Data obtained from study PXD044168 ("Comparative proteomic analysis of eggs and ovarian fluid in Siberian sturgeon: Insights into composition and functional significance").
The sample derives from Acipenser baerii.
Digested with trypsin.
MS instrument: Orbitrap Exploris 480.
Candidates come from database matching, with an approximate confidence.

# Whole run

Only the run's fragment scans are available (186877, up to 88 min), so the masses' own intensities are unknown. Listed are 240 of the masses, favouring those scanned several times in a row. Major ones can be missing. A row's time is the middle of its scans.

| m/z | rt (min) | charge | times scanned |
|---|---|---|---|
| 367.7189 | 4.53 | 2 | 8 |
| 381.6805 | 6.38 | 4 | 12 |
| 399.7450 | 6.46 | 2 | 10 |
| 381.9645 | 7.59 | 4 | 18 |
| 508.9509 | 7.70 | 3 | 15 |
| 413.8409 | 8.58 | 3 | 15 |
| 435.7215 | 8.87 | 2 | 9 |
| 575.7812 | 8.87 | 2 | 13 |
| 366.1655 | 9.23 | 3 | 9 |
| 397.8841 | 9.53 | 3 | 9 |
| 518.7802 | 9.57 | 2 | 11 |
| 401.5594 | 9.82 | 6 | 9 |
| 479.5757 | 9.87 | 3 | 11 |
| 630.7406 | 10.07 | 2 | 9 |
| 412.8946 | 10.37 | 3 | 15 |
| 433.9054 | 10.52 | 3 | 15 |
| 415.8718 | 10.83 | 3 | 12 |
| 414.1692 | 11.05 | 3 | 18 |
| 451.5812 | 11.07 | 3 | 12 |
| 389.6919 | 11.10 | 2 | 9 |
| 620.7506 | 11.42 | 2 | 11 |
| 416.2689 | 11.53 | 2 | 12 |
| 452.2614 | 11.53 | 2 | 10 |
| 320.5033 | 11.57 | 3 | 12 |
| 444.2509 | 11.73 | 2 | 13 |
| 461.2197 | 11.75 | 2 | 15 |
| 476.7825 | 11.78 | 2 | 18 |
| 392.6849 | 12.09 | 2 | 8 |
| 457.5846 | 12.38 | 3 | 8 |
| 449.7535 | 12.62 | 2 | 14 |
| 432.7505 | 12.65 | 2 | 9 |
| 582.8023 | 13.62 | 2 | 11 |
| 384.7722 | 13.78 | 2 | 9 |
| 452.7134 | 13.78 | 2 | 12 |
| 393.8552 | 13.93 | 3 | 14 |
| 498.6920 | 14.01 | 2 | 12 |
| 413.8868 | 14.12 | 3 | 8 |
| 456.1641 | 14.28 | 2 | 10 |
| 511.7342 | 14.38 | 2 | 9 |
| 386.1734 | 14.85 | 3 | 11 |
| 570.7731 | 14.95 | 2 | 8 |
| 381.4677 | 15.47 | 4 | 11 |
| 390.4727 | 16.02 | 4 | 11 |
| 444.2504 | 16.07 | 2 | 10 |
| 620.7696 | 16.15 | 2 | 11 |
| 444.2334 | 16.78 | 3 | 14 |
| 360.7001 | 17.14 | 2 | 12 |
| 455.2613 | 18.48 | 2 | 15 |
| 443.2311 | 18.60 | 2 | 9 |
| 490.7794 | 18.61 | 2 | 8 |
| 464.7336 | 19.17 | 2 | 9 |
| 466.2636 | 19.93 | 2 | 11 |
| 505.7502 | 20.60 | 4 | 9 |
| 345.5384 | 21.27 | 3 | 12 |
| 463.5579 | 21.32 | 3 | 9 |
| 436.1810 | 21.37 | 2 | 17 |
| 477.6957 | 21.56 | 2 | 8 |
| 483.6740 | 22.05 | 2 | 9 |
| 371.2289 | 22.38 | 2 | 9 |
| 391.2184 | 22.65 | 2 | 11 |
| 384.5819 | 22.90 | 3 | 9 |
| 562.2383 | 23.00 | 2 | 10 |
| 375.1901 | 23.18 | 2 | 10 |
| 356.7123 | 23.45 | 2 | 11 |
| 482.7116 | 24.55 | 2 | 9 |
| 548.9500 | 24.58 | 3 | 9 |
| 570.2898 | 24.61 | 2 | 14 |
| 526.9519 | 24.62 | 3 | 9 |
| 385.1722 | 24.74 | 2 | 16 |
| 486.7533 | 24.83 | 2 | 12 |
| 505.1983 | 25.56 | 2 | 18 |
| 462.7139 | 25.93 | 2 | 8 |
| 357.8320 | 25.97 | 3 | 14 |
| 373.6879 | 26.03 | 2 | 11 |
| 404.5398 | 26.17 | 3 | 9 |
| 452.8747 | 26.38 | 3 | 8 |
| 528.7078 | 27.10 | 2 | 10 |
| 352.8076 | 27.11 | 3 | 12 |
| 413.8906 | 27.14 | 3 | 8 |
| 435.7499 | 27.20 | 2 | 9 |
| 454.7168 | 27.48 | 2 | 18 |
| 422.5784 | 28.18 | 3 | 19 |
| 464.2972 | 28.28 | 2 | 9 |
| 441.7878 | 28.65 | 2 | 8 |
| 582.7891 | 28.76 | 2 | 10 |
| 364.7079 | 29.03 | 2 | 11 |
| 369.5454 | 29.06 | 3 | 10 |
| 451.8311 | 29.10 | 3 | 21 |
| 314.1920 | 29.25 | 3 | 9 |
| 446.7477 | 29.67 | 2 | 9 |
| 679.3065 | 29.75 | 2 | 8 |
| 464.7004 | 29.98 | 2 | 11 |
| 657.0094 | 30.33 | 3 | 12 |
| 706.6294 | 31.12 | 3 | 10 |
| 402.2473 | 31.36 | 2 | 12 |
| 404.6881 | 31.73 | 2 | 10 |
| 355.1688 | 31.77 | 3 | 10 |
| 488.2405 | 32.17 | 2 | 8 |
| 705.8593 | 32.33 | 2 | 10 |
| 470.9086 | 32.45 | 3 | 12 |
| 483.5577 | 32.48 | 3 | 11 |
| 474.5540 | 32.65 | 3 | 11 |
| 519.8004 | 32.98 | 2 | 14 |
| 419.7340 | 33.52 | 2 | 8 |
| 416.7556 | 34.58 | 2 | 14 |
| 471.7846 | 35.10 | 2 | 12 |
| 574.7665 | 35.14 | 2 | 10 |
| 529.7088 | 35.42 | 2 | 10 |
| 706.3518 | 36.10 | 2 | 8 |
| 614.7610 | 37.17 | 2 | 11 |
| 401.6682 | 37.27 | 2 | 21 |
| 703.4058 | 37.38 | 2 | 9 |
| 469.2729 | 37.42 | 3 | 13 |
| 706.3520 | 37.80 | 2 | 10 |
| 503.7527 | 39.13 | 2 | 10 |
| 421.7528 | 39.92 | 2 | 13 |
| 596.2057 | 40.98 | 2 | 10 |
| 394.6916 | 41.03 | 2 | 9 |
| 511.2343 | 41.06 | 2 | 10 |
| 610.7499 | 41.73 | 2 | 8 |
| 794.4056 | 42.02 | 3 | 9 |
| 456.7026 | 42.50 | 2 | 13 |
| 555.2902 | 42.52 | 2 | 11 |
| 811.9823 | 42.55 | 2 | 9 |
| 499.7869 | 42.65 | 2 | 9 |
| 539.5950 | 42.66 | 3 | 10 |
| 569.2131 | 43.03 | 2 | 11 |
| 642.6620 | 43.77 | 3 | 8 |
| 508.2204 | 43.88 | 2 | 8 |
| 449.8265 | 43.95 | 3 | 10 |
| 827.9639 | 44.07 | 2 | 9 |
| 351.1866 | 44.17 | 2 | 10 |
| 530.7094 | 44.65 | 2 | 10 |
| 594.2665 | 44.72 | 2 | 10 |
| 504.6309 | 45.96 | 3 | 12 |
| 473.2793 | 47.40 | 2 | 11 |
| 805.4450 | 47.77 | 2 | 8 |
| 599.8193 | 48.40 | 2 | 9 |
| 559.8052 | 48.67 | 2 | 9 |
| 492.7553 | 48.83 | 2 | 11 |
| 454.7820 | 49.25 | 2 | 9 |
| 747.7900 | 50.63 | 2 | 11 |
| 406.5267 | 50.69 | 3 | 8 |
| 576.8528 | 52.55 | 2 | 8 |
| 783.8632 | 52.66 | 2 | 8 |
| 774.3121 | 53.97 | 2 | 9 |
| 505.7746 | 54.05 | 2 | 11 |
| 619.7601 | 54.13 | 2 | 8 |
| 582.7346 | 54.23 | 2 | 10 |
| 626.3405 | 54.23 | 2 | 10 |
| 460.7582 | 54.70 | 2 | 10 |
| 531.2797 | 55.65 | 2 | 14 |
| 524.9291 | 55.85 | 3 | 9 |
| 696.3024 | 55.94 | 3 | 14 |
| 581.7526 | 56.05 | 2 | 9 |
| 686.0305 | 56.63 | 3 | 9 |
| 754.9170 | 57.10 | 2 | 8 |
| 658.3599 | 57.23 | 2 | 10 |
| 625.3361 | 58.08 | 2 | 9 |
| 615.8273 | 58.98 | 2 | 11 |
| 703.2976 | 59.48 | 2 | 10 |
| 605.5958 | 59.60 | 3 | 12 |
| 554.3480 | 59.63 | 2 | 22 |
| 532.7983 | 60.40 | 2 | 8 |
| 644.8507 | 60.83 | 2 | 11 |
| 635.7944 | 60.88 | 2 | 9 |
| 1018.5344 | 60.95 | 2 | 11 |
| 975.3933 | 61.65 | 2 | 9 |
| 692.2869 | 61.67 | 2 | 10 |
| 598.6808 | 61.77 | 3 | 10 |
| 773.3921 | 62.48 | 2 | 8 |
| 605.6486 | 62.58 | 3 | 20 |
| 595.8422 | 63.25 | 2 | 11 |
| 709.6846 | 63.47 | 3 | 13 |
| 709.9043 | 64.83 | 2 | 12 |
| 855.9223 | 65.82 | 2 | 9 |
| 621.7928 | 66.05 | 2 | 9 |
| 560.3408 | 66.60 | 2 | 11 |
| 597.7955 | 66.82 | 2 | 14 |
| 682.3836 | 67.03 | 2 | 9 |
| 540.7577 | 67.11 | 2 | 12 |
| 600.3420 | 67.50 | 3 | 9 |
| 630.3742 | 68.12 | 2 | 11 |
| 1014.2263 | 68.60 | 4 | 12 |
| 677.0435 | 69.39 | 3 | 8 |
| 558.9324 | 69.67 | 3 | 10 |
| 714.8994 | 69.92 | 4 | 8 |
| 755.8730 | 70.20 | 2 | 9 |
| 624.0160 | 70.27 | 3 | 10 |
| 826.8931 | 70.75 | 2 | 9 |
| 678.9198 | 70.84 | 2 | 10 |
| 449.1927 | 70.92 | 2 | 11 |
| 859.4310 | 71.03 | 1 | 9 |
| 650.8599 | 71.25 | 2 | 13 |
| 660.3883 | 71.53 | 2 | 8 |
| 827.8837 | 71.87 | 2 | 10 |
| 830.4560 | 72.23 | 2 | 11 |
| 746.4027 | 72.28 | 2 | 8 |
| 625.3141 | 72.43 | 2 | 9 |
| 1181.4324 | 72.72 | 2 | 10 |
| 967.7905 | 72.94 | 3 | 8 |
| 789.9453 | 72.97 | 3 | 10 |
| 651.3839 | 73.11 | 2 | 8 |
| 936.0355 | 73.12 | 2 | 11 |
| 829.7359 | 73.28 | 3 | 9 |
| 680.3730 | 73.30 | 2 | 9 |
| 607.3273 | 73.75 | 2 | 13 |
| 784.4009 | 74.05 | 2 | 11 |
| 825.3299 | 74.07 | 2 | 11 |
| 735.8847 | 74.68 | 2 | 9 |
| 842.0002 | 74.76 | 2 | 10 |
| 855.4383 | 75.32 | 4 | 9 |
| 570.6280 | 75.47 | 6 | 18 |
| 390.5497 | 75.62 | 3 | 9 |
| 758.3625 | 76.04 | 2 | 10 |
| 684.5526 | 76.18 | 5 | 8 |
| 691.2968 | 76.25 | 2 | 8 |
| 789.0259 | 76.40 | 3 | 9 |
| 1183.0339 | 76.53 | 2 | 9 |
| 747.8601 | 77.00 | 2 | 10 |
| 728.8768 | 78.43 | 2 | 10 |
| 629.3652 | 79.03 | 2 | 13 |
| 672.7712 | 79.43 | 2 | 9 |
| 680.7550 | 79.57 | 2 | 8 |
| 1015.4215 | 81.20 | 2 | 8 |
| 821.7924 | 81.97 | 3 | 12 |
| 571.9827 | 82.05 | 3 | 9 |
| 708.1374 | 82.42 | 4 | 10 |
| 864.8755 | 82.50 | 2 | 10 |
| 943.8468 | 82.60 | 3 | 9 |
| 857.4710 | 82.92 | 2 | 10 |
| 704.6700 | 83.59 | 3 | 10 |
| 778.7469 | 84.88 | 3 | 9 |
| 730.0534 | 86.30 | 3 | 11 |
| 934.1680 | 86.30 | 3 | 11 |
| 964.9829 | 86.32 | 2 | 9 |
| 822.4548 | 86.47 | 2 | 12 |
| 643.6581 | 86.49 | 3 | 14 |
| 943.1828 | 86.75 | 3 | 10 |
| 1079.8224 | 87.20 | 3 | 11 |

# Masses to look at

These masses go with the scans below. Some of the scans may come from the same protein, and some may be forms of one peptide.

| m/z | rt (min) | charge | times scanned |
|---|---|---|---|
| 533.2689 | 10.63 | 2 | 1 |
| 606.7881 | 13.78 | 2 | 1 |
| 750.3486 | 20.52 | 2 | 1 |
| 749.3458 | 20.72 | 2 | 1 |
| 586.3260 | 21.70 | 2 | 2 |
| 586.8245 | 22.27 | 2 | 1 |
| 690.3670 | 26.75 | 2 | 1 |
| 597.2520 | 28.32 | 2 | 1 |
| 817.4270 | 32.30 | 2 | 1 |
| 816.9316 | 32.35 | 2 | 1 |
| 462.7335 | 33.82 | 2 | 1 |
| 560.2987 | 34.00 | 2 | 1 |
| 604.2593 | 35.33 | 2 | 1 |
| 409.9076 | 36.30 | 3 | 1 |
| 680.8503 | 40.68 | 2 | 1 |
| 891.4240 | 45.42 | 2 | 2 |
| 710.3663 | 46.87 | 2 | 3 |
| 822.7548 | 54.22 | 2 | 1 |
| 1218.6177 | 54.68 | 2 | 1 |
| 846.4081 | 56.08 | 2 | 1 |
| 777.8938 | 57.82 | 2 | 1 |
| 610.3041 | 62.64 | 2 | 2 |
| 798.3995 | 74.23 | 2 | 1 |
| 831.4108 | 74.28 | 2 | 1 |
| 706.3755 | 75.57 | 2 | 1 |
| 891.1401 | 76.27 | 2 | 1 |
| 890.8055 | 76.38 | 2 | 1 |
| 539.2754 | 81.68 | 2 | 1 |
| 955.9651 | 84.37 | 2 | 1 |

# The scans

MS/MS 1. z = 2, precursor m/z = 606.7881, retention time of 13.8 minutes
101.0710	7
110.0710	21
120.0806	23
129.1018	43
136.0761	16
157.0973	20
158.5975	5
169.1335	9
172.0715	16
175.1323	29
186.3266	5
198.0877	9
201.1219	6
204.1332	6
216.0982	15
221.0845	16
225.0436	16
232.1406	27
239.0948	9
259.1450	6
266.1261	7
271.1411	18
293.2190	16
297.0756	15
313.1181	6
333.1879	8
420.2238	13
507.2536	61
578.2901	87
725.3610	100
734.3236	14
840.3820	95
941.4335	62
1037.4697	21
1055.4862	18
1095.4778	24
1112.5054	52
Annotated peaks: 333.1879 (y3) | 420.2238 (y4) | 507.2536 (y5) | 578.2901 (y6) | 725.3610 (y7) | 840.3820 (y8) | 941.4335 (y9) | 1055.4862 (y10) | 1112.5054 (y11) | 157.0973 (b2) | 271.1411 (b3) | 1037.4697 (b11) | 1095.4778 (y11-NH3) | 129.1018 (a2) | 172.0715 (GN internal) | 198.0877 (NT-H2O internal) | 216.0982 (NT internal) | 120.0806 (imm(F))
Likeliest peptide: VGNTDFASSSAR with an M+1 precursor, high, 99%

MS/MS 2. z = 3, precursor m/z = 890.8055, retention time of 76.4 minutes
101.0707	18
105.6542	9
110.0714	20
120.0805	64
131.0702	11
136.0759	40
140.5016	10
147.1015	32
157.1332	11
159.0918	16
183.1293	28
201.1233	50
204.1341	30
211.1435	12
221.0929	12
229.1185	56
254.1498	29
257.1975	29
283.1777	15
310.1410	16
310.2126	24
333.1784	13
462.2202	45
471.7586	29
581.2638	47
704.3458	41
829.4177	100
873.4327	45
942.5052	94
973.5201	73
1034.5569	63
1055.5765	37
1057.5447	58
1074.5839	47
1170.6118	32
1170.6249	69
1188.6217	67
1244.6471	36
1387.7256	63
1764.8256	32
Annotated peaks: 204.1341 (y2) | 333.1784 (y3) | 462.2202 (y4) | 704.3458 (y6) | 973.5201 (y9) | 1074.5839 (y10) | 1188.6217 (y11) | 1387.7256 (y13) | 229.1185 (b2) | 1057.5447 (b10) | 1170.6118 (b11) | 201.1233 (a2) | 283.1777 (PGK internal) | 101.0707 (imm(Q)) | 120.0805 (imm(F))
Likeliest peptide: VEPGKDNVAFIIAQNTGLVEIEEGK, fairly high, 90%

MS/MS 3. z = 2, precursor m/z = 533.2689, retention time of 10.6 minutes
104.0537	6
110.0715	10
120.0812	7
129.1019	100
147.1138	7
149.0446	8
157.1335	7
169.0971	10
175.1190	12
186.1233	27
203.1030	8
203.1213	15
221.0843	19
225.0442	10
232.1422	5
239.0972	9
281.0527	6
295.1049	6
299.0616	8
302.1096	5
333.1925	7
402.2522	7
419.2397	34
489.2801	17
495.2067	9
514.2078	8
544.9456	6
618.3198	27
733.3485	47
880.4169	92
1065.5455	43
Annotated peaks: 175.1190 (y1) | 232.1422 (y2) | 402.2522 (y4) | 489.2801 (y5) | 618.3198 (y6) | 733.3485 (y7) | 880.4169 (y8) | 186.1233 (b2) | 333.1925 (b3) | 169.0971 (b2-NH3) | 120.0812 (imm(F))
Likeliest peptide: GKFDESAVGR, high, 99%

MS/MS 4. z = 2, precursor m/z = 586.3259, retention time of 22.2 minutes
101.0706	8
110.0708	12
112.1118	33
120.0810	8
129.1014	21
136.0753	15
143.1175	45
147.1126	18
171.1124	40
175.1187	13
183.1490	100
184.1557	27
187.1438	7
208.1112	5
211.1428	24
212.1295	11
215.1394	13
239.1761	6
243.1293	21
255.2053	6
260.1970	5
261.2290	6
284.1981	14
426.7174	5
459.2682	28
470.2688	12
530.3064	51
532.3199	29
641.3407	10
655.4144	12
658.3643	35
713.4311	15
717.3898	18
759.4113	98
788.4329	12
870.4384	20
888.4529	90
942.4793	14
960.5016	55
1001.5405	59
Annotated peaks: 175.1187 (y1) | 459.2682 (y4) | 530.3064 (y5) | 658.3643 (y6) | 759.4113 (y7) | 888.4529 (y8) | 1001.5405 (y9) | 171.1124 (b2) | 284.1981 (b3) | 641.3407 (y6-NH3) | 870.4384 (y8-H2O) | 143.1175 (a2) | 101.0706 (imm(Q))
Likeliest peptide: AVIETQAGNLR, high, 99%

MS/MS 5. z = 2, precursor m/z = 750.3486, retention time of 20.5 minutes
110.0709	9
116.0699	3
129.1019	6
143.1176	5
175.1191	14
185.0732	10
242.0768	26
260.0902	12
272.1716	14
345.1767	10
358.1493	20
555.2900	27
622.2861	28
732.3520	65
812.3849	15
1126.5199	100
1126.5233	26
Annotated peaks: 175.1191 (y1) | 272.1716 (y2) | 555.2900 (y5) | 812.3849 (y8) | 260.0902 (b3) | 242.0768 (b3-H2O)
Likeliest peptide: DSGIPSEGAEPGEPR with an M+2 precursor, fairly high, 90%

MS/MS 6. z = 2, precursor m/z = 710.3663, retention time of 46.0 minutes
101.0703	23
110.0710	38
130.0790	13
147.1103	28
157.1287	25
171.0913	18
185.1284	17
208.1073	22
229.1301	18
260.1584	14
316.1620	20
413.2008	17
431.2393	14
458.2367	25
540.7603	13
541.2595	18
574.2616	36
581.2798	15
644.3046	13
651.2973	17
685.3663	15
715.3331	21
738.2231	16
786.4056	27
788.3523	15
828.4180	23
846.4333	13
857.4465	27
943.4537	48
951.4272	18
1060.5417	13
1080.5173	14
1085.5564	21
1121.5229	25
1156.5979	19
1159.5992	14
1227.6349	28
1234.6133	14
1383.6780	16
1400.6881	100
Annotated peaks: 147.1103 (y1) | 651.2973 (y6) | 788.3523 (y7) | 951.4272 (y8) | 1121.5229 (y10) | 1234.6133 (y11) | 185.1284 (b2) | 101.0703 (imm(Q)) | 110.0710 (imm(H))
Likeliest peptide: ALIGLYHGQVAC(+45.99)K with an M+1 precursor, high, 99%

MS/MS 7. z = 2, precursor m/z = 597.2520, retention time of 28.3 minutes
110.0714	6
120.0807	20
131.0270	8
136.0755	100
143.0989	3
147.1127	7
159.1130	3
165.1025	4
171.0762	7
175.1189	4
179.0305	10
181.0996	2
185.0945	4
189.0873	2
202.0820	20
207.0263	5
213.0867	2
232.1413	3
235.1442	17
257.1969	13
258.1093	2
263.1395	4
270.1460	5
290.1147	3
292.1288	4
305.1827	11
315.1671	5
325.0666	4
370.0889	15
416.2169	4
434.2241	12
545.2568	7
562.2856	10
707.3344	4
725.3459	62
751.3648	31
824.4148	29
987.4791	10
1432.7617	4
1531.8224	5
Annotated peaks: 147.1127 (y1) | 305.1827 (y3) | 434.2241 (y4) | 562.2856 (y5) | 725.3459 (y6) | 824.4148 (y7) | 987.4791 (y8) | 207.0263 (b2) | 370.0889 (b3) | 416.2169 (y4-H2O) | 545.2568 (y5-NH3) | 707.3344 (y6-H2O) | 179.0305 (a2) | 235.1442 (YV-CO internal) | 258.1093 (QE internal) | 263.1395 (YV internal) | 292.1288 (YQ internal) | 136.0755 (imm(Y))
Likeliest peptide: GC(+45.99)YVYQEGTK, high, 99%

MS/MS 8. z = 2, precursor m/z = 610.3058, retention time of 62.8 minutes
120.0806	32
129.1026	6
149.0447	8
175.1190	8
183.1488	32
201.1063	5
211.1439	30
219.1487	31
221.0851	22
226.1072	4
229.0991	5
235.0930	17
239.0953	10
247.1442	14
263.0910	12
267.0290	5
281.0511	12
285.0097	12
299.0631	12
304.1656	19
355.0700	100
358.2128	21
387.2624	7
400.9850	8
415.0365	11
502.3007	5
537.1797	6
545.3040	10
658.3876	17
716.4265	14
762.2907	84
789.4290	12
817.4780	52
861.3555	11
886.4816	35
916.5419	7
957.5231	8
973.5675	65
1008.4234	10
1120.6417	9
Annotated peaks: 175.1190 (y1) | 545.3040 (y5) | 658.3876 (y6) | 789.4290 (y7) | 886.4816 (y8) | 957.5231 (y9) | 263.0910 (b2) | 235.0930 (a2)
Likeliest peptide: C(+45.99)LAPMLAEAVR, high, 99%
Likely interfering peptide: VFGVTTLDIVR, 2+, precursor 610.36. Ions: 247.1442 (b2) | 304.1656 (b3) | 502.3007 (y4) | 716.4265 (y6) | 817.4780 (y7) | 916.5419 (y8) | 973.5675 (y9) | 1120.6417 (y10)

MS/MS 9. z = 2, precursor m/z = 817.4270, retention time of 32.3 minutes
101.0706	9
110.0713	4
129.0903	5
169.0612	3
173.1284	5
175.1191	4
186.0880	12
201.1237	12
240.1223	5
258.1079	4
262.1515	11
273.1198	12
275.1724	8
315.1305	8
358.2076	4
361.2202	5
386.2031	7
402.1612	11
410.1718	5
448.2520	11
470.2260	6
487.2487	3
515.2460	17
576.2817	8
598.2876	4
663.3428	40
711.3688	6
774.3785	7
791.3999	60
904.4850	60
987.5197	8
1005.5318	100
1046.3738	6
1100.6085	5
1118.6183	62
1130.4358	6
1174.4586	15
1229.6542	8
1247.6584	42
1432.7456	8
Annotated peaks: 175.1191 (y1) | 262.1515 (y2) | 361.2202 (y3) | 448.2520 (y4) | 663.3428 (y6) | 791.3999 (y7) | 904.4850 (y8) | 1005.5318 (y9) | 1118.6183 (y10) | 1247.6584 (y11) | 1432.7456 (y13) | 201.1237 (b2) | 386.2031 (b4) | 515.2460 (b5) | 774.3785 (y7-NH3) | 987.5197 (y9-H2O) | 1100.6085 (y10-H2O) | 1229.6542 (y11-H2O) | 711.3688 (b7-H2O) | 173.1284 (a2) | 358.2076 (a4) | 487.2487 (a5) | 186.0880 (GQ internal) | 258.1079 (QE internal) | 273.1198 (SGQ internal) | 315.1305 (GQE internal) | 402.1612 (SGQE internal) | 101.0706 (imm(Q))
Likeliest peptide: LSGQELTLQSQSVSR with an M+1 precursor, fairly high, 90%

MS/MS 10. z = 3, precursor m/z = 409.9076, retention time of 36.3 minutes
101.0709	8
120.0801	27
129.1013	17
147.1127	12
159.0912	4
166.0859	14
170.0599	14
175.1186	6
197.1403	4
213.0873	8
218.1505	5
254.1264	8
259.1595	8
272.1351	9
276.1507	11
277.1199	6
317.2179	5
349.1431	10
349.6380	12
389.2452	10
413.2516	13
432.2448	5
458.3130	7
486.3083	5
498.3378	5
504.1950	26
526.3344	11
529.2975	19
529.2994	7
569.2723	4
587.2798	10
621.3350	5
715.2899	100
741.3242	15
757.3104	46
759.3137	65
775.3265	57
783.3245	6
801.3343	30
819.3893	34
Annotated peaks: 147.1127 (y1) | 218.1505 (y2) | 317.2179 (y3) | 432.2448 (y4) | 529.2975 (y5) | 486.3083 (b4) | 129.1013 (y1-H2O) | 458.3130 (a4) | 120.0801 (imm(F))
Likeliest peptide: FKIPVNPDVAK, fairly high, 90%

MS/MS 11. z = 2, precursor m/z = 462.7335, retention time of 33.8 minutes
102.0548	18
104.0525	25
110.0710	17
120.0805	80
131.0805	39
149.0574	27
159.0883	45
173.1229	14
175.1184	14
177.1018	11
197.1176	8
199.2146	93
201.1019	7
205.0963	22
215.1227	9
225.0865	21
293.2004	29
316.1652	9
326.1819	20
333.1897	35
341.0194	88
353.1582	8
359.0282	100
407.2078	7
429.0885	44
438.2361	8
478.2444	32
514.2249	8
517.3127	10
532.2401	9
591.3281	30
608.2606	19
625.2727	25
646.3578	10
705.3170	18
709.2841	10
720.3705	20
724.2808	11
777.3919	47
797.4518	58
Annotated peaks: 175.1184 (y1) | 407.2078 (y3) | 478.2444 (y4) | 591.3281 (y5) | 720.3705 (y6) | 777.3919 (y7) | 205.0963 (b2) | 177.1018 (a2) | 102.0548 (imm(E)) | 104.0525 (imm(M)) | 120.0805 (imm(F))
Likeliest peptide: FGELAMTR, high, 99%

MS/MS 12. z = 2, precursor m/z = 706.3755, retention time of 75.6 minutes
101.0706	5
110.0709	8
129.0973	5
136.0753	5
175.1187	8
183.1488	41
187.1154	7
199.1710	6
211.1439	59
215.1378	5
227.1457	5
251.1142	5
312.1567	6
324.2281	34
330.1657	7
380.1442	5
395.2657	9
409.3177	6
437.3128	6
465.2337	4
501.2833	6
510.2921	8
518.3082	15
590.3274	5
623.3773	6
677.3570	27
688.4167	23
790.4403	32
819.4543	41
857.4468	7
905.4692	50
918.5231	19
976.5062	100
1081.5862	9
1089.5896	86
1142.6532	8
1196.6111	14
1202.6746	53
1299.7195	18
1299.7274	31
Annotated peaks: 175.1187 (y1) | 518.3082 (y4) | 688.4167 (y6) | 819.4543 (y7) | 918.5231 (y8) | 1081.5862 (y9) | 1196.6111 (y10) | 215.1378 (b2) | 330.1657 (b3) | 501.2833 (y4-NH3) | 312.1567 (b3-H2O) | 136.0753 (imm(Y))
Likeliest peptide: LTDYVMGIPFVR with an M+1 precursor, high, 99%

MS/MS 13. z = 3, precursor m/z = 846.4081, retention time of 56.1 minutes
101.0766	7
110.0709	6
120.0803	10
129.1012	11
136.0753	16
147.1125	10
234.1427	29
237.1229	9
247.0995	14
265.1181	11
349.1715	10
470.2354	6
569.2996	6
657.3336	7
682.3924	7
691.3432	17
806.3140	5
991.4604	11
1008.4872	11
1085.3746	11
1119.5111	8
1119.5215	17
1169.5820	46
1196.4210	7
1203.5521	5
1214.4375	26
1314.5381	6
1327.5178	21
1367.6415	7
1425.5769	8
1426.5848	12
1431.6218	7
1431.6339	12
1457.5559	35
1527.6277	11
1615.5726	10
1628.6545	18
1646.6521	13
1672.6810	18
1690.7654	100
Annotated peaks: 147.1125 (y1) | 470.2354 (y4) | 569.2996 (y5) | 682.3924 (y6) | 1169.5820 (y10) | 657.3336 (b5) | 991.4604 (b8) | 1119.5215 (b9) | 1367.6415 (b11) | 129.1012 (y1-H2O) | 110.0709 (imm(H)) | 120.0803 (imm(F)) | 136.0753 (imm(Y))
Likeliest peptide: KYEHVYGNQFTPC(+45.99)QLLVDHAK with an M+1 precursor, fairly high, 90%

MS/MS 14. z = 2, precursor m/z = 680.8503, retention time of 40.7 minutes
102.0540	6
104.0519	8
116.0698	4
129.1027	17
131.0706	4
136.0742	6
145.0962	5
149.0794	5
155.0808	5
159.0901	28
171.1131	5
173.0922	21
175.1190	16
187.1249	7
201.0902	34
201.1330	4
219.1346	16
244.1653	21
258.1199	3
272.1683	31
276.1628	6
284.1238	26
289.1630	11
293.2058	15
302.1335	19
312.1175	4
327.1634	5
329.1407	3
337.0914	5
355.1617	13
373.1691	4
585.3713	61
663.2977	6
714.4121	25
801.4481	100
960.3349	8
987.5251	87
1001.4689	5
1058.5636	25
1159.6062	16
Annotated peaks: 175.1190 (y1) | 276.1628 (y2) | 585.3713 (y5) | 714.4121 (y6) | 801.4481 (y7) | 987.5251 (y8) | 1058.5636 (y9) | 1159.6062 (y10) | 201.0902 (b2) | 302.1335 (b3) | 373.1691 (b4) | 284.1238 (b3-H2O) | 355.1617 (b4-H2O) | 173.0922 (a2) | 102.0540 (imm(E)) | 159.0901 (imm(W))
Likeliest peptide: AETAWSEPIVTR with an M+1 precursor, high, 99%

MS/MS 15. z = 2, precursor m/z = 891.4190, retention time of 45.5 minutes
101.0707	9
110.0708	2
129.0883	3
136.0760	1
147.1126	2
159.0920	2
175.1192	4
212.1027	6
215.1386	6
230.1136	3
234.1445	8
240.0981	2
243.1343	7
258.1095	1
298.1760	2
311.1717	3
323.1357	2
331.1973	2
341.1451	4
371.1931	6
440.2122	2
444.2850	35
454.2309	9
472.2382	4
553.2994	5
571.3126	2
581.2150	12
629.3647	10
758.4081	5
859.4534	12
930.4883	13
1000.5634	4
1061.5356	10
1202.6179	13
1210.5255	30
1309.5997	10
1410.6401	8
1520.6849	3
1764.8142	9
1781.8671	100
Annotated peaks: 147.1126 (y1) | 234.1445 (y2) | 444.2850 (y4) | 629.3647 (y6) | 758.4081 (y7) | 859.4534 (y8) | 930.4883 (y9) | 1061.5356 (y10) | 1210.5255 (y11) | 1309.5997 (y12) | 1410.6401 (y13) | 243.1343 (b2) | 371.1931 (b3) | 472.2382 (b4) | 571.3126 (b5) | 1520.6849 (y14-H2O) | 454.2309 (b4-H2O) | 553.2994 (b5-H2O) | 215.1386 (a2) | 212.1027 (QT-H2O internal) | 230.1136 (QT internal) | 240.0981 (EQ-H2O internal) | 258.1095 (EQ internal) | 298.1760 (PLS internal) | 101.0707 (imm(Q))
Likeliest peptide: LEQTVC(+45.99)MATEGQPLSK with an M+1 precursor, high, 99%

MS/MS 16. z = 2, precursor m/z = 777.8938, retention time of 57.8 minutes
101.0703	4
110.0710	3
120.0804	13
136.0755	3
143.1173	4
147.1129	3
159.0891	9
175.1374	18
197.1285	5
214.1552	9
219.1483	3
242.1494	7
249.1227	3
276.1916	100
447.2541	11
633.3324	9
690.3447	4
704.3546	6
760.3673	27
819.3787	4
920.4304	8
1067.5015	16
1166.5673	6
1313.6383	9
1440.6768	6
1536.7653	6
Annotated peaks: 147.1129 (y1) | 704.3546 (y7) | 819.3787 (y8) | 920.4304 (y9) | 1067.5015 (y10) | 1166.5673 (y11) | 1313.6383 (y12) | 242.1494 (b2) | 101.0703 (a1) | 214.1552 (a2) | 120.0804 (imm(F))
Likeliest peptide: QLFVFTDGEVGNTK, high, 99%

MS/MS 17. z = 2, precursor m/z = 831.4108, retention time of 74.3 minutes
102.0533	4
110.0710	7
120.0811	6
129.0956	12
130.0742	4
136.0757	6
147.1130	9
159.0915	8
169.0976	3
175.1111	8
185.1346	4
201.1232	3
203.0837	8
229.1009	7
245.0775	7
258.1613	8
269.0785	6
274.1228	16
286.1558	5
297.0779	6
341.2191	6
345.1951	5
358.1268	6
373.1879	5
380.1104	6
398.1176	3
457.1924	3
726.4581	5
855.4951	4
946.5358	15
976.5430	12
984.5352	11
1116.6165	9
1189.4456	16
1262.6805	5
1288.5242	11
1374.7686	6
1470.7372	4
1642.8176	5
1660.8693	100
Annotated peaks: 147.1130 (y1) | 946.5358 (y10) | 1116.6165 (y12) | 297.0779 (b2) | 398.1176 (b3) | 1288.5242 (b13) | 380.1104 (b3-H2O) | 269.0785 (a2) | 102.0533 (imm(E)) | 120.0811 (imm(F))
Likeliest peptide: C(+45.99)FTFGIGEGASTALIK with an M+1 precursor, medium, 65%

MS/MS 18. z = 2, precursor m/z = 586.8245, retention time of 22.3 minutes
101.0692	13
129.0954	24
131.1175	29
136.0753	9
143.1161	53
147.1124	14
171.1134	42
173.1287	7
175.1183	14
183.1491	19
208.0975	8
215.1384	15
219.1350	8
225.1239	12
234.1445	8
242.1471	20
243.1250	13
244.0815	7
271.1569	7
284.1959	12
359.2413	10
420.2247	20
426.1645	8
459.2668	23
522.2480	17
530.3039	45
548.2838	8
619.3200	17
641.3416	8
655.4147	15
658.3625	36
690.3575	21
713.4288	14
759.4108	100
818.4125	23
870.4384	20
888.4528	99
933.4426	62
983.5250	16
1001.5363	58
Annotated peaks: 175.1183 (y1) | 459.2668 (y4) | 530.3039 (y5) | 658.3625 (y6) | 759.4108 (y7) | 888.4528 (y8) | 1001.5363 (y9) | 171.1134 (b2) | 284.1959 (b3) | 641.3416 (y6-NH3) | 870.4384 (y8-H2O) | 983.5250 (y9-H2O) | 143.1161 (a2) | 101.0692 (imm(Q))
Likeliest peptide: AVIETQAGNLR with an M+1 precursor, high, 99%

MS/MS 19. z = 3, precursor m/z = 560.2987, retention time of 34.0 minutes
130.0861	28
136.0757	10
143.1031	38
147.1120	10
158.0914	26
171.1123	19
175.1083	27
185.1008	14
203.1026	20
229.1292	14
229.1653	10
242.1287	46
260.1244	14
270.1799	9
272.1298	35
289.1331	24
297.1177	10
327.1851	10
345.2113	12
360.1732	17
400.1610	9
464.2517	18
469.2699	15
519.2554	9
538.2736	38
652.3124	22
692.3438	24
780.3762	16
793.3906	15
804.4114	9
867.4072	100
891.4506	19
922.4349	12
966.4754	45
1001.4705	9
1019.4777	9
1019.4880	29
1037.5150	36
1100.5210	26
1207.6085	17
Annotated peaks: 538.2736 (y4) | 652.3124 (y5) | 780.3762 (y6) | 867.4072 (y7) | 966.4754 (y8) | 1037.5150 (y9) | 519.2554 (y9^2) | 1207.6085 (y11) | 203.1026 (b2) | 260.1244 (b3) | 158.0914 (y1-NH3) | 175.1083 (a2) | 171.1123 (GL internal) | 270.1799 (GLV internal)
Likeliest peptide: TTGLVGLAVSQNPHER, high, 99%

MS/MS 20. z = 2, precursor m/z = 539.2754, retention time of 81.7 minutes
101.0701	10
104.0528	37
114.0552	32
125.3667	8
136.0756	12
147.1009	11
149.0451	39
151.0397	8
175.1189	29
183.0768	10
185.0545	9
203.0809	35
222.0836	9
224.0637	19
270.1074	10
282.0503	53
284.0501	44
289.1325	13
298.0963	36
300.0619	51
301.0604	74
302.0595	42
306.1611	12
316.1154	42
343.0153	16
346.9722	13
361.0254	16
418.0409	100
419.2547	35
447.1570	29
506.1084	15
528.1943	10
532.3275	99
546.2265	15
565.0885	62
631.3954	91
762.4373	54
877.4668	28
Annotated peaks: 175.1189 (y1) | 306.1611 (y2) | 532.3275 (y4) | 631.3954 (y5) | 762.4373 (y6) | 877.4668 (y7) | 114.0552 (b1) | 316.1154 (b3) | 447.1570 (b4) | 546.2265 (b5) | 289.1325 (y2-NH3) | 183.0768 (b2-H2O) | 104.0528 (imm(M))
Likeliest peptide: (+42.01)-ASDMVLLMR, high, 99%

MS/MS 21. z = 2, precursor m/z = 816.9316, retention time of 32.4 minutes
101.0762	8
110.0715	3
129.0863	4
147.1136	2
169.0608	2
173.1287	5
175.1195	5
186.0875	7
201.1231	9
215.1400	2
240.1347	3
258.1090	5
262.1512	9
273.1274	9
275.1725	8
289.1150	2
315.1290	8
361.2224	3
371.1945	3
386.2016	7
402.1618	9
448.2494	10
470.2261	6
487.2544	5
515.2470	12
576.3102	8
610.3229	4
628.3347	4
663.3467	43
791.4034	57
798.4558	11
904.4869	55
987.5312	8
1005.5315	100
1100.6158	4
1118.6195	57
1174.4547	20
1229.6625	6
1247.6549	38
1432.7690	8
Annotated peaks: 175.1195 (y1) | 262.1512 (y2) | 361.2224 (y3) | 448.2494 (y4) | 576.3102 (y5) | 663.3467 (y6) | 791.4034 (y7) | 904.4869 (y8) | 1005.5315 (y9) | 1118.6195 (y10) | 1247.6549 (y11) | 201.1231 (b2) | 386.2016 (b4) | 515.2470 (b5) | 628.3347 (b6) | 987.5312 (y9-H2O) | 1100.6158 (y10-H2O) | 1229.6625 (y11-H2O) | 240.1347 (b3-H2O) | 610.3229 (b6-H2O) | 173.1287 (a2) | 487.2544 (a5) | 186.0875 (GQ internal) | 215.1400 (LT internal) | 258.1090 (QE internal) | 315.1290 (GQE internal) | 371.1945 (QEL internal) | 402.1618 (SGQE internal)
Likeliest peptide: LSGQELTLQSQSVSR, high, 99%

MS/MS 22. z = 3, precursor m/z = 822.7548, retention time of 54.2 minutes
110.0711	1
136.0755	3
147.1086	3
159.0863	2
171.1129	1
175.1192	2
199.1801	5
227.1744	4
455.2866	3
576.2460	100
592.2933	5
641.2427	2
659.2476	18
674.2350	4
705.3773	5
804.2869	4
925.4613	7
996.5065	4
Annotated peaks: 592.2933 (y5) | 705.3773 (y6) | 925.4613 (y8) | 996.5065 (y9) | 227.1744 (b2) | 455.2866 (b4) | 199.1801 (a2) | 136.0755 (imm(Y))
Likeliest peptide: IIEVVQTGIEQGSDAGYLTESQK with an M+1 precursor, fairly high, 90%

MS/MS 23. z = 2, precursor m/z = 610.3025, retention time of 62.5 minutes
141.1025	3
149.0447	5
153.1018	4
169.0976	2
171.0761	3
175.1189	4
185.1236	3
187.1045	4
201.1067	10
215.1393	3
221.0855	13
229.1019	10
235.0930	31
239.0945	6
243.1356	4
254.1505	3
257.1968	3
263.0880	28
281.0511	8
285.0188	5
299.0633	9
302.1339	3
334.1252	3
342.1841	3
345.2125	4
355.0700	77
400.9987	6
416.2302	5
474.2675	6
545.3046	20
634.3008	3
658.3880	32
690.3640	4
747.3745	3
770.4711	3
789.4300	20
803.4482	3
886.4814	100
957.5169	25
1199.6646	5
Same precursor as scan 8 and at about the same time. Shared peaks include scan 8's b2, y1, y5, y6, y7, y8 and y9.
Annotated peaks: 175.1189 (y1) | 474.2675 (y4) | 545.3046 (y5) | 658.3880 (y6) | 789.4300 (y7) | 886.4814 (y8) | 957.5169 (y9) | 263.0880 (b2) | 334.1252 (b3) | 235.0930 (a2) | 141.1025 (AP-CO internal) | 169.0976 (AP internal) | 201.1067 (PM-CO internal) | 229.1019 (PM internal) | 342.1841 (PML internal)
Likeliest peptide: C(+45.99)LAPMLAEAVR, high, 99%

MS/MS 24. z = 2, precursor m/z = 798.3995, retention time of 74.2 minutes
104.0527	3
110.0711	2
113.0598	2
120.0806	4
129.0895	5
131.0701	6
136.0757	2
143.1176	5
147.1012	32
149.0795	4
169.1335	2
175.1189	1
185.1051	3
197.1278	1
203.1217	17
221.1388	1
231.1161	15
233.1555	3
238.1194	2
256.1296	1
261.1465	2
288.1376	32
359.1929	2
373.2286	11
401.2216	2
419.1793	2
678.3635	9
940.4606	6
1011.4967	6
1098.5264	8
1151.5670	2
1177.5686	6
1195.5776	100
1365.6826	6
Annotated peaks: 175.1189 (y1) | 678.3635 (y6) | 940.4606 (y8) | 1011.4967 (y9) | 1098.5264 (y10) | 1195.5776 (y11) | 1365.6826 (y13) | 231.1161 (b2) | 288.1376 (b3) | 401.2216 (b4) | 1177.5686 (y11-H2O) | 203.1217 (a2) | 373.2286 (a4) | 238.1194 (PSA-H2O internal) | 256.1296 (PSA internal) | 104.0527 (imm(M)) | 120.0806 (imm(F))
Likeliest peptide: MVGIPSAFDMTLTGR, high, 99%

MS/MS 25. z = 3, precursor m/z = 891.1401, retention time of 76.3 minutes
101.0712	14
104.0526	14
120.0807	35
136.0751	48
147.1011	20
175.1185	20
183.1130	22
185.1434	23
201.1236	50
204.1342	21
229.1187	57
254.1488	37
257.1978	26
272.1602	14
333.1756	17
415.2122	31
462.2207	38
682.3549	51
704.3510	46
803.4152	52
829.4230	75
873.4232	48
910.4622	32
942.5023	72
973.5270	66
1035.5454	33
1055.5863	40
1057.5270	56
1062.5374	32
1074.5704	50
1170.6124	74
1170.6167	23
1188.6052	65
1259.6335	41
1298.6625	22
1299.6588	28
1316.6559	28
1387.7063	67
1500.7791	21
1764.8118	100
Annotated peaks: 204.1342 (y2) | 333.1756 (y3) | 462.2207 (y4) | 704.3510 (y6) | 803.4152 (y7) | 973.5270 (y9) | 1074.5704 (y10) | 1188.6052 (y11) | 1316.6559 (y12) | 1387.7063 (y13) | 1500.7791 (y14) | 229.1187 (b2) | 910.4622 (b9) | 1057.5270 (b10) | 1170.6167 (b11) | 1170.6124 (y11-H2O) | 1298.6625 (y12-H2O) | 1299.6588 (y12-NH3) | 201.1236 (a2) | 254.1488 (TGL-H2O internal) | 272.1602 (TGL internal) | 101.0712 (imm(Q)) | 120.0807 (imm(F))
Likeliest peptide: VEPGKDNVAFIIAQNTGLVEIEEGK with an M+1 precursor, high, 99%

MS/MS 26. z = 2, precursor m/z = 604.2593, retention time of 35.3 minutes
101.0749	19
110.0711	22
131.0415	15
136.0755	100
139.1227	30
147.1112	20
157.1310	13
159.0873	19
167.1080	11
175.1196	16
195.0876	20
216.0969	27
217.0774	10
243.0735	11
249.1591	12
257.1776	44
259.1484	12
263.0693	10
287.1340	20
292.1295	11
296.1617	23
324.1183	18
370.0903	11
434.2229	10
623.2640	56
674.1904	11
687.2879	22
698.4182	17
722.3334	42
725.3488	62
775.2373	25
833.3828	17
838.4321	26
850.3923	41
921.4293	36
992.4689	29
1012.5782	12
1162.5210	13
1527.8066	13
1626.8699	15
Annotated peaks: 147.1112 (y1) | 434.2229 (y4) | 725.3488 (y6) | 838.4321 (y7) | 370.0903 (b3) | 136.0755 (imm(Y))
Likeliest peptide: GC(+45.99)YIYQEGTK, fairly high, 90%
Likely interfering peptide: TNAAQVGIEC(+45.99)R, 2+, precursor 604.28. Ions: 175.1196 (y1) | 216.0969 (b2) | 287.1340 (b3) | 324.1183 (y2) | 623.2640 (y5) | 722.3334 (y6) | 850.3923 (y7) | 921.4293 (y8) | 992.4689 (y9)

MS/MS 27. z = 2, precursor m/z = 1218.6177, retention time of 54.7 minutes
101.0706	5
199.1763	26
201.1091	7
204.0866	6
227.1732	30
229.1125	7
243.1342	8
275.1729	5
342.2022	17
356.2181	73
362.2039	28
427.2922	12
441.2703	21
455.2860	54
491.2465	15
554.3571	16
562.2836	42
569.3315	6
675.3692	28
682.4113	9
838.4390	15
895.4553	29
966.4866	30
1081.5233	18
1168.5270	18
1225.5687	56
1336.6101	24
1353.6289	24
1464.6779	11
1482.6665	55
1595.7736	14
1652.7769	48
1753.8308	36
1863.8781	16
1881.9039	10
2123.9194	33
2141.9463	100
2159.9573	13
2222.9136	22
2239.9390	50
Annotated peaks: 275.1729 (y2) | 362.2039 (y3) | 491.2465 (y4) | 562.2836 (y5) | 675.3692 (y6) | 838.4390 (y7) | 895.4553 (y8) | 966.4866 (y9) | 1081.5233 (y10) | 1168.5270 (y11) | 1225.5687 (y12) | 1353.6289 (y13) | 1482.6665 (y14) | 1595.7736 (y15) | 1652.7769 (y16) | 1753.8308 (y17) | 1881.9039 (y18) | 227.1732 (b2) | 356.2181 (b3) | 455.2860 (b4) | 554.3571 (b5) | 682.4113 (b6) | 1336.6101 (y13-NH3) | 1464.6779 (y14-H2O) | 1863.8781 (y18-H2O) | 427.2922 (a4) | 243.1342 (IE internal) | 342.2022 (IEV internal) | 441.2703 (IEVV internal) | 101.0706 (imm(Q))
Likeliest peptide: IIEVVQTGIEQGSDAGYLAESQK with an M+1 precursor, high, 99%

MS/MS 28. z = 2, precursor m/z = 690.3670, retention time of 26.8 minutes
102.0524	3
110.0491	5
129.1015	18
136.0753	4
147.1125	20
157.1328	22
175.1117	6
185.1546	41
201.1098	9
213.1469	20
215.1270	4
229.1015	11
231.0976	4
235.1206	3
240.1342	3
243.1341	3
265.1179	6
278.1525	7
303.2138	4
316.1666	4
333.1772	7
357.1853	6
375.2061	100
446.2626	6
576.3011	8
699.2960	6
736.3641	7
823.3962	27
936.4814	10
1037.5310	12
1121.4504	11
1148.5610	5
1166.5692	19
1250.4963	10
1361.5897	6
Annotated peaks: 147.1125 (y1) | 736.3641 (y6) | 823.3962 (y7) | 936.4814 (y8) | 1037.5310 (y9) | 1166.5692 (y10) | 129.1015 (y1-H2O) | 1148.5610 (y10-H2O)
Likeliest peptide: IVETISTQMQTK with an M+1 precursor, high, 99%

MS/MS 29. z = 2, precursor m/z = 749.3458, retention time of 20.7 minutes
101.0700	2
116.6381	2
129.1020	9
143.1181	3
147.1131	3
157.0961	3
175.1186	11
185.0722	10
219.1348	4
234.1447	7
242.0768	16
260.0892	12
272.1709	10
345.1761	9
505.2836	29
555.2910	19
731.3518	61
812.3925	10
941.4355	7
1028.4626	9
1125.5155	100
Annotated peaks: 175.1186 (y1) | 272.1709 (y2) | 555.2910 (y5) | 812.3925 (y8) | 941.4355 (y9) | 1028.4626 (y10) | 1125.5155 (y11) | 260.0892 (b3) | 242.0768 (b3-H2O)
Likeliest peptide: DSGIPSEGAEPGEPR, high, 99%

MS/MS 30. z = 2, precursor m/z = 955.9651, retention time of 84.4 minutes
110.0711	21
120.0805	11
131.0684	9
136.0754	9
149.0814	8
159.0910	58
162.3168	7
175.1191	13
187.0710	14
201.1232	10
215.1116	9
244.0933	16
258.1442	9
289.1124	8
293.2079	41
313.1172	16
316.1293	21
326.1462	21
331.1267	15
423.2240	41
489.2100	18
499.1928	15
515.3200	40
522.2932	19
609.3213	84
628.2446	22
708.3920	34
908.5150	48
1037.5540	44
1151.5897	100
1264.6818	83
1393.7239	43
Annotated peaks: 423.2240 (y3) | 522.2932 (y4) | 609.3213 (y5) | 708.3920 (y6) | 908.5150 (y8) | 1037.5540 (y9) | 1151.5897 (y10) | 1264.6818 (y11) | 1393.7239 (y12) | 187.0710 (b2) | 244.0933 (b3) | 331.1267 (b4) | 258.1442 (y2-H2O) | 313.1172 (b4-H2O) | 499.1928 (b5-H2O) | 628.2446 (b6-H2O) | 201.1232 (SL internal) | 316.1293 (WE internal) | 120.0805 (imm(F)) | 159.0910 (imm(W))
Likeliest peptide: ADGSWELNESLVSVFEK with an M+1 precursor, high, 99%

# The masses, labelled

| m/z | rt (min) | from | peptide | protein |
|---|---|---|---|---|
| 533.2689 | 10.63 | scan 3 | GKFDESAVGR | VWA5A |
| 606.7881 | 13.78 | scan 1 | VGNTDFASSSAR with an M+1 precursor | Atypical kinase COQ8A, mitochondrial (A0A444U4H1) |
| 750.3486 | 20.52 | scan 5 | DSGIPSEGAEPGEPR with an M+2 precursor | Atypical kinase COQ8A, mitochondrial (A0A444U4H1) |
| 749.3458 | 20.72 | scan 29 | DSGIPSEGAEPGEPR | Atypical kinase COQ8A, mitochondrial (A0A444U4H1) |
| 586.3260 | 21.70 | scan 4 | AVIETQAGNLR | Atypical kinase COQ8A, mitochondrial (A0A444U4H1) |
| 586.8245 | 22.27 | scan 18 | AVIETQAGNLR with an M+1 precursor | Atypical kinase COQ8A, mitochondrial (A0A444U4H1) |
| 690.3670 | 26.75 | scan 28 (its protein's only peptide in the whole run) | IVETISTQMQTK with an M+1 precursor | Beta-1,4-glucuronyltransferase 1 (A0A444UBT3) (rests on one peptide) |
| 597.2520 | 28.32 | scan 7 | GC(+45.99)YVYQEGTK | Hadha |
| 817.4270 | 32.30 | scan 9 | LSGQELTLQSQSVSR with an M+1 precursor | THAP4 |
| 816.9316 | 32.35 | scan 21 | LSGQELTLQSQSVSR | THAP4 |
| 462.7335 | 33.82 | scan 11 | FGELAMTR | Hadha |
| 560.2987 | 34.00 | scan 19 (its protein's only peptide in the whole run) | TTGLVGLAVSQNPHER | NADH dehydrogenase [ubiquinone] 1 alpha subcomplex subunit 5 (A0A662YYT4) (rests on one peptide) |
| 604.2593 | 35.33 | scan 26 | GC(+45.99)YIYQEGTK | a variant or close relative of Hadha |
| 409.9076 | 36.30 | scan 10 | FKIPVNPDVAK | Hadha |
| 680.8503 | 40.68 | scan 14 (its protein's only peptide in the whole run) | AETAWSEPIVTR with an M+1 precursor | Uroplakin-3a (A0A444TXU5) (rests on one peptide) |
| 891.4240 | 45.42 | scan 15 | LEQTVC(+45.99)MATEGQPLSK with an M+1 precursor | THAP4 |
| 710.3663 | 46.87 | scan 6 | ALIGLYHGQVAC(+45.99)K with an M+1 precursor | Hadha |
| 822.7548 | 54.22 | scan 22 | IIEVVQTGIEQGSDAGYLTESQK with an M+1 precursor | a variant or close relative of Hadha |
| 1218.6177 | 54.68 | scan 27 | IIEVVQTGIEQGSDAGYLAESQK with an M+1 precursor | Hadha |
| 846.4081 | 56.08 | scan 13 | KYEHVYGNQFTPC(+45.99)QLLVDHAK with an M+1 precursor | Hadha |
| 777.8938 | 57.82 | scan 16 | QLFVFTDGEVGNTK | VWA5A |
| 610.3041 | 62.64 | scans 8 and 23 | C(+45.99)LAPMLAEAVR | Hadha |
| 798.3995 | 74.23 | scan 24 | MVGIPSAFDMTLTGR | Hadha |
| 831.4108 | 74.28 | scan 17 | C(+45.99)FTFGIGEGASTALIK with an M+1 precursor (uncertain) | VWA5A, if the peptide is right |
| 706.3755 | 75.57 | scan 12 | LTDYVMGIPFVR with an M+1 precursor | a variant or close relative of Hadha |
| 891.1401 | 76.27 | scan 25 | VEPGKDNVAFIIAQNTGLVEIEEGK with an M+1 precursor | THAP4 |
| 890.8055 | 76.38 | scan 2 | VEPGKDNVAFIIAQNTGLVEIEEGK | THAP4 |
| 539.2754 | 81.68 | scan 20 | (+42.01)-ASDMVLLMR | Atypical kinase COQ8A, mitochondrial (A0A444U4H1) |
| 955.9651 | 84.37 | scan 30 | ADGSWELNESLVSVFEK with an M+1 precursor | VWA5A |

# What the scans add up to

- Scans 1, 4, 5, 18, 20 and 29: 4 peptides of Atypical kinase COQ8A, mitochondrial (EOD39_8159, A0A444U4H1, Acipenser ruthenus). These scans cover residues 2-10, 18-28, 85-96 and 103-117 of its 593 residues.
- Scans 2, 9, 15, 21 and 25: 3 peptides of THAP domain-containing protein 4 isoform X1 (THAP4, A0AAD8D5I9, Acipenser oxyrinchus). These scans cover residues 394-433 and 457-472 of its 483 residues.
- Scans 3, 16 and 30: 3 peptides of von Willebrand factor A domain-containing protein 5A-like (VWA5A, A0AAD8CLD5, Acipenser oxyrinchus). These scans cover residues 306-319, 423-432 and 605-621 of its 1497 residues. Scan 17 may belong here too.
- Scans 6, 7, 8, 10, 11, 12, 13, 22, 23, 24, 26 and 27: 11 peptides of Trifunctional enzyme subunit alpha, mitochondrial (Hadha, A0AAD8GCP6, Acipenser oxyrinchus) or of its close relatives.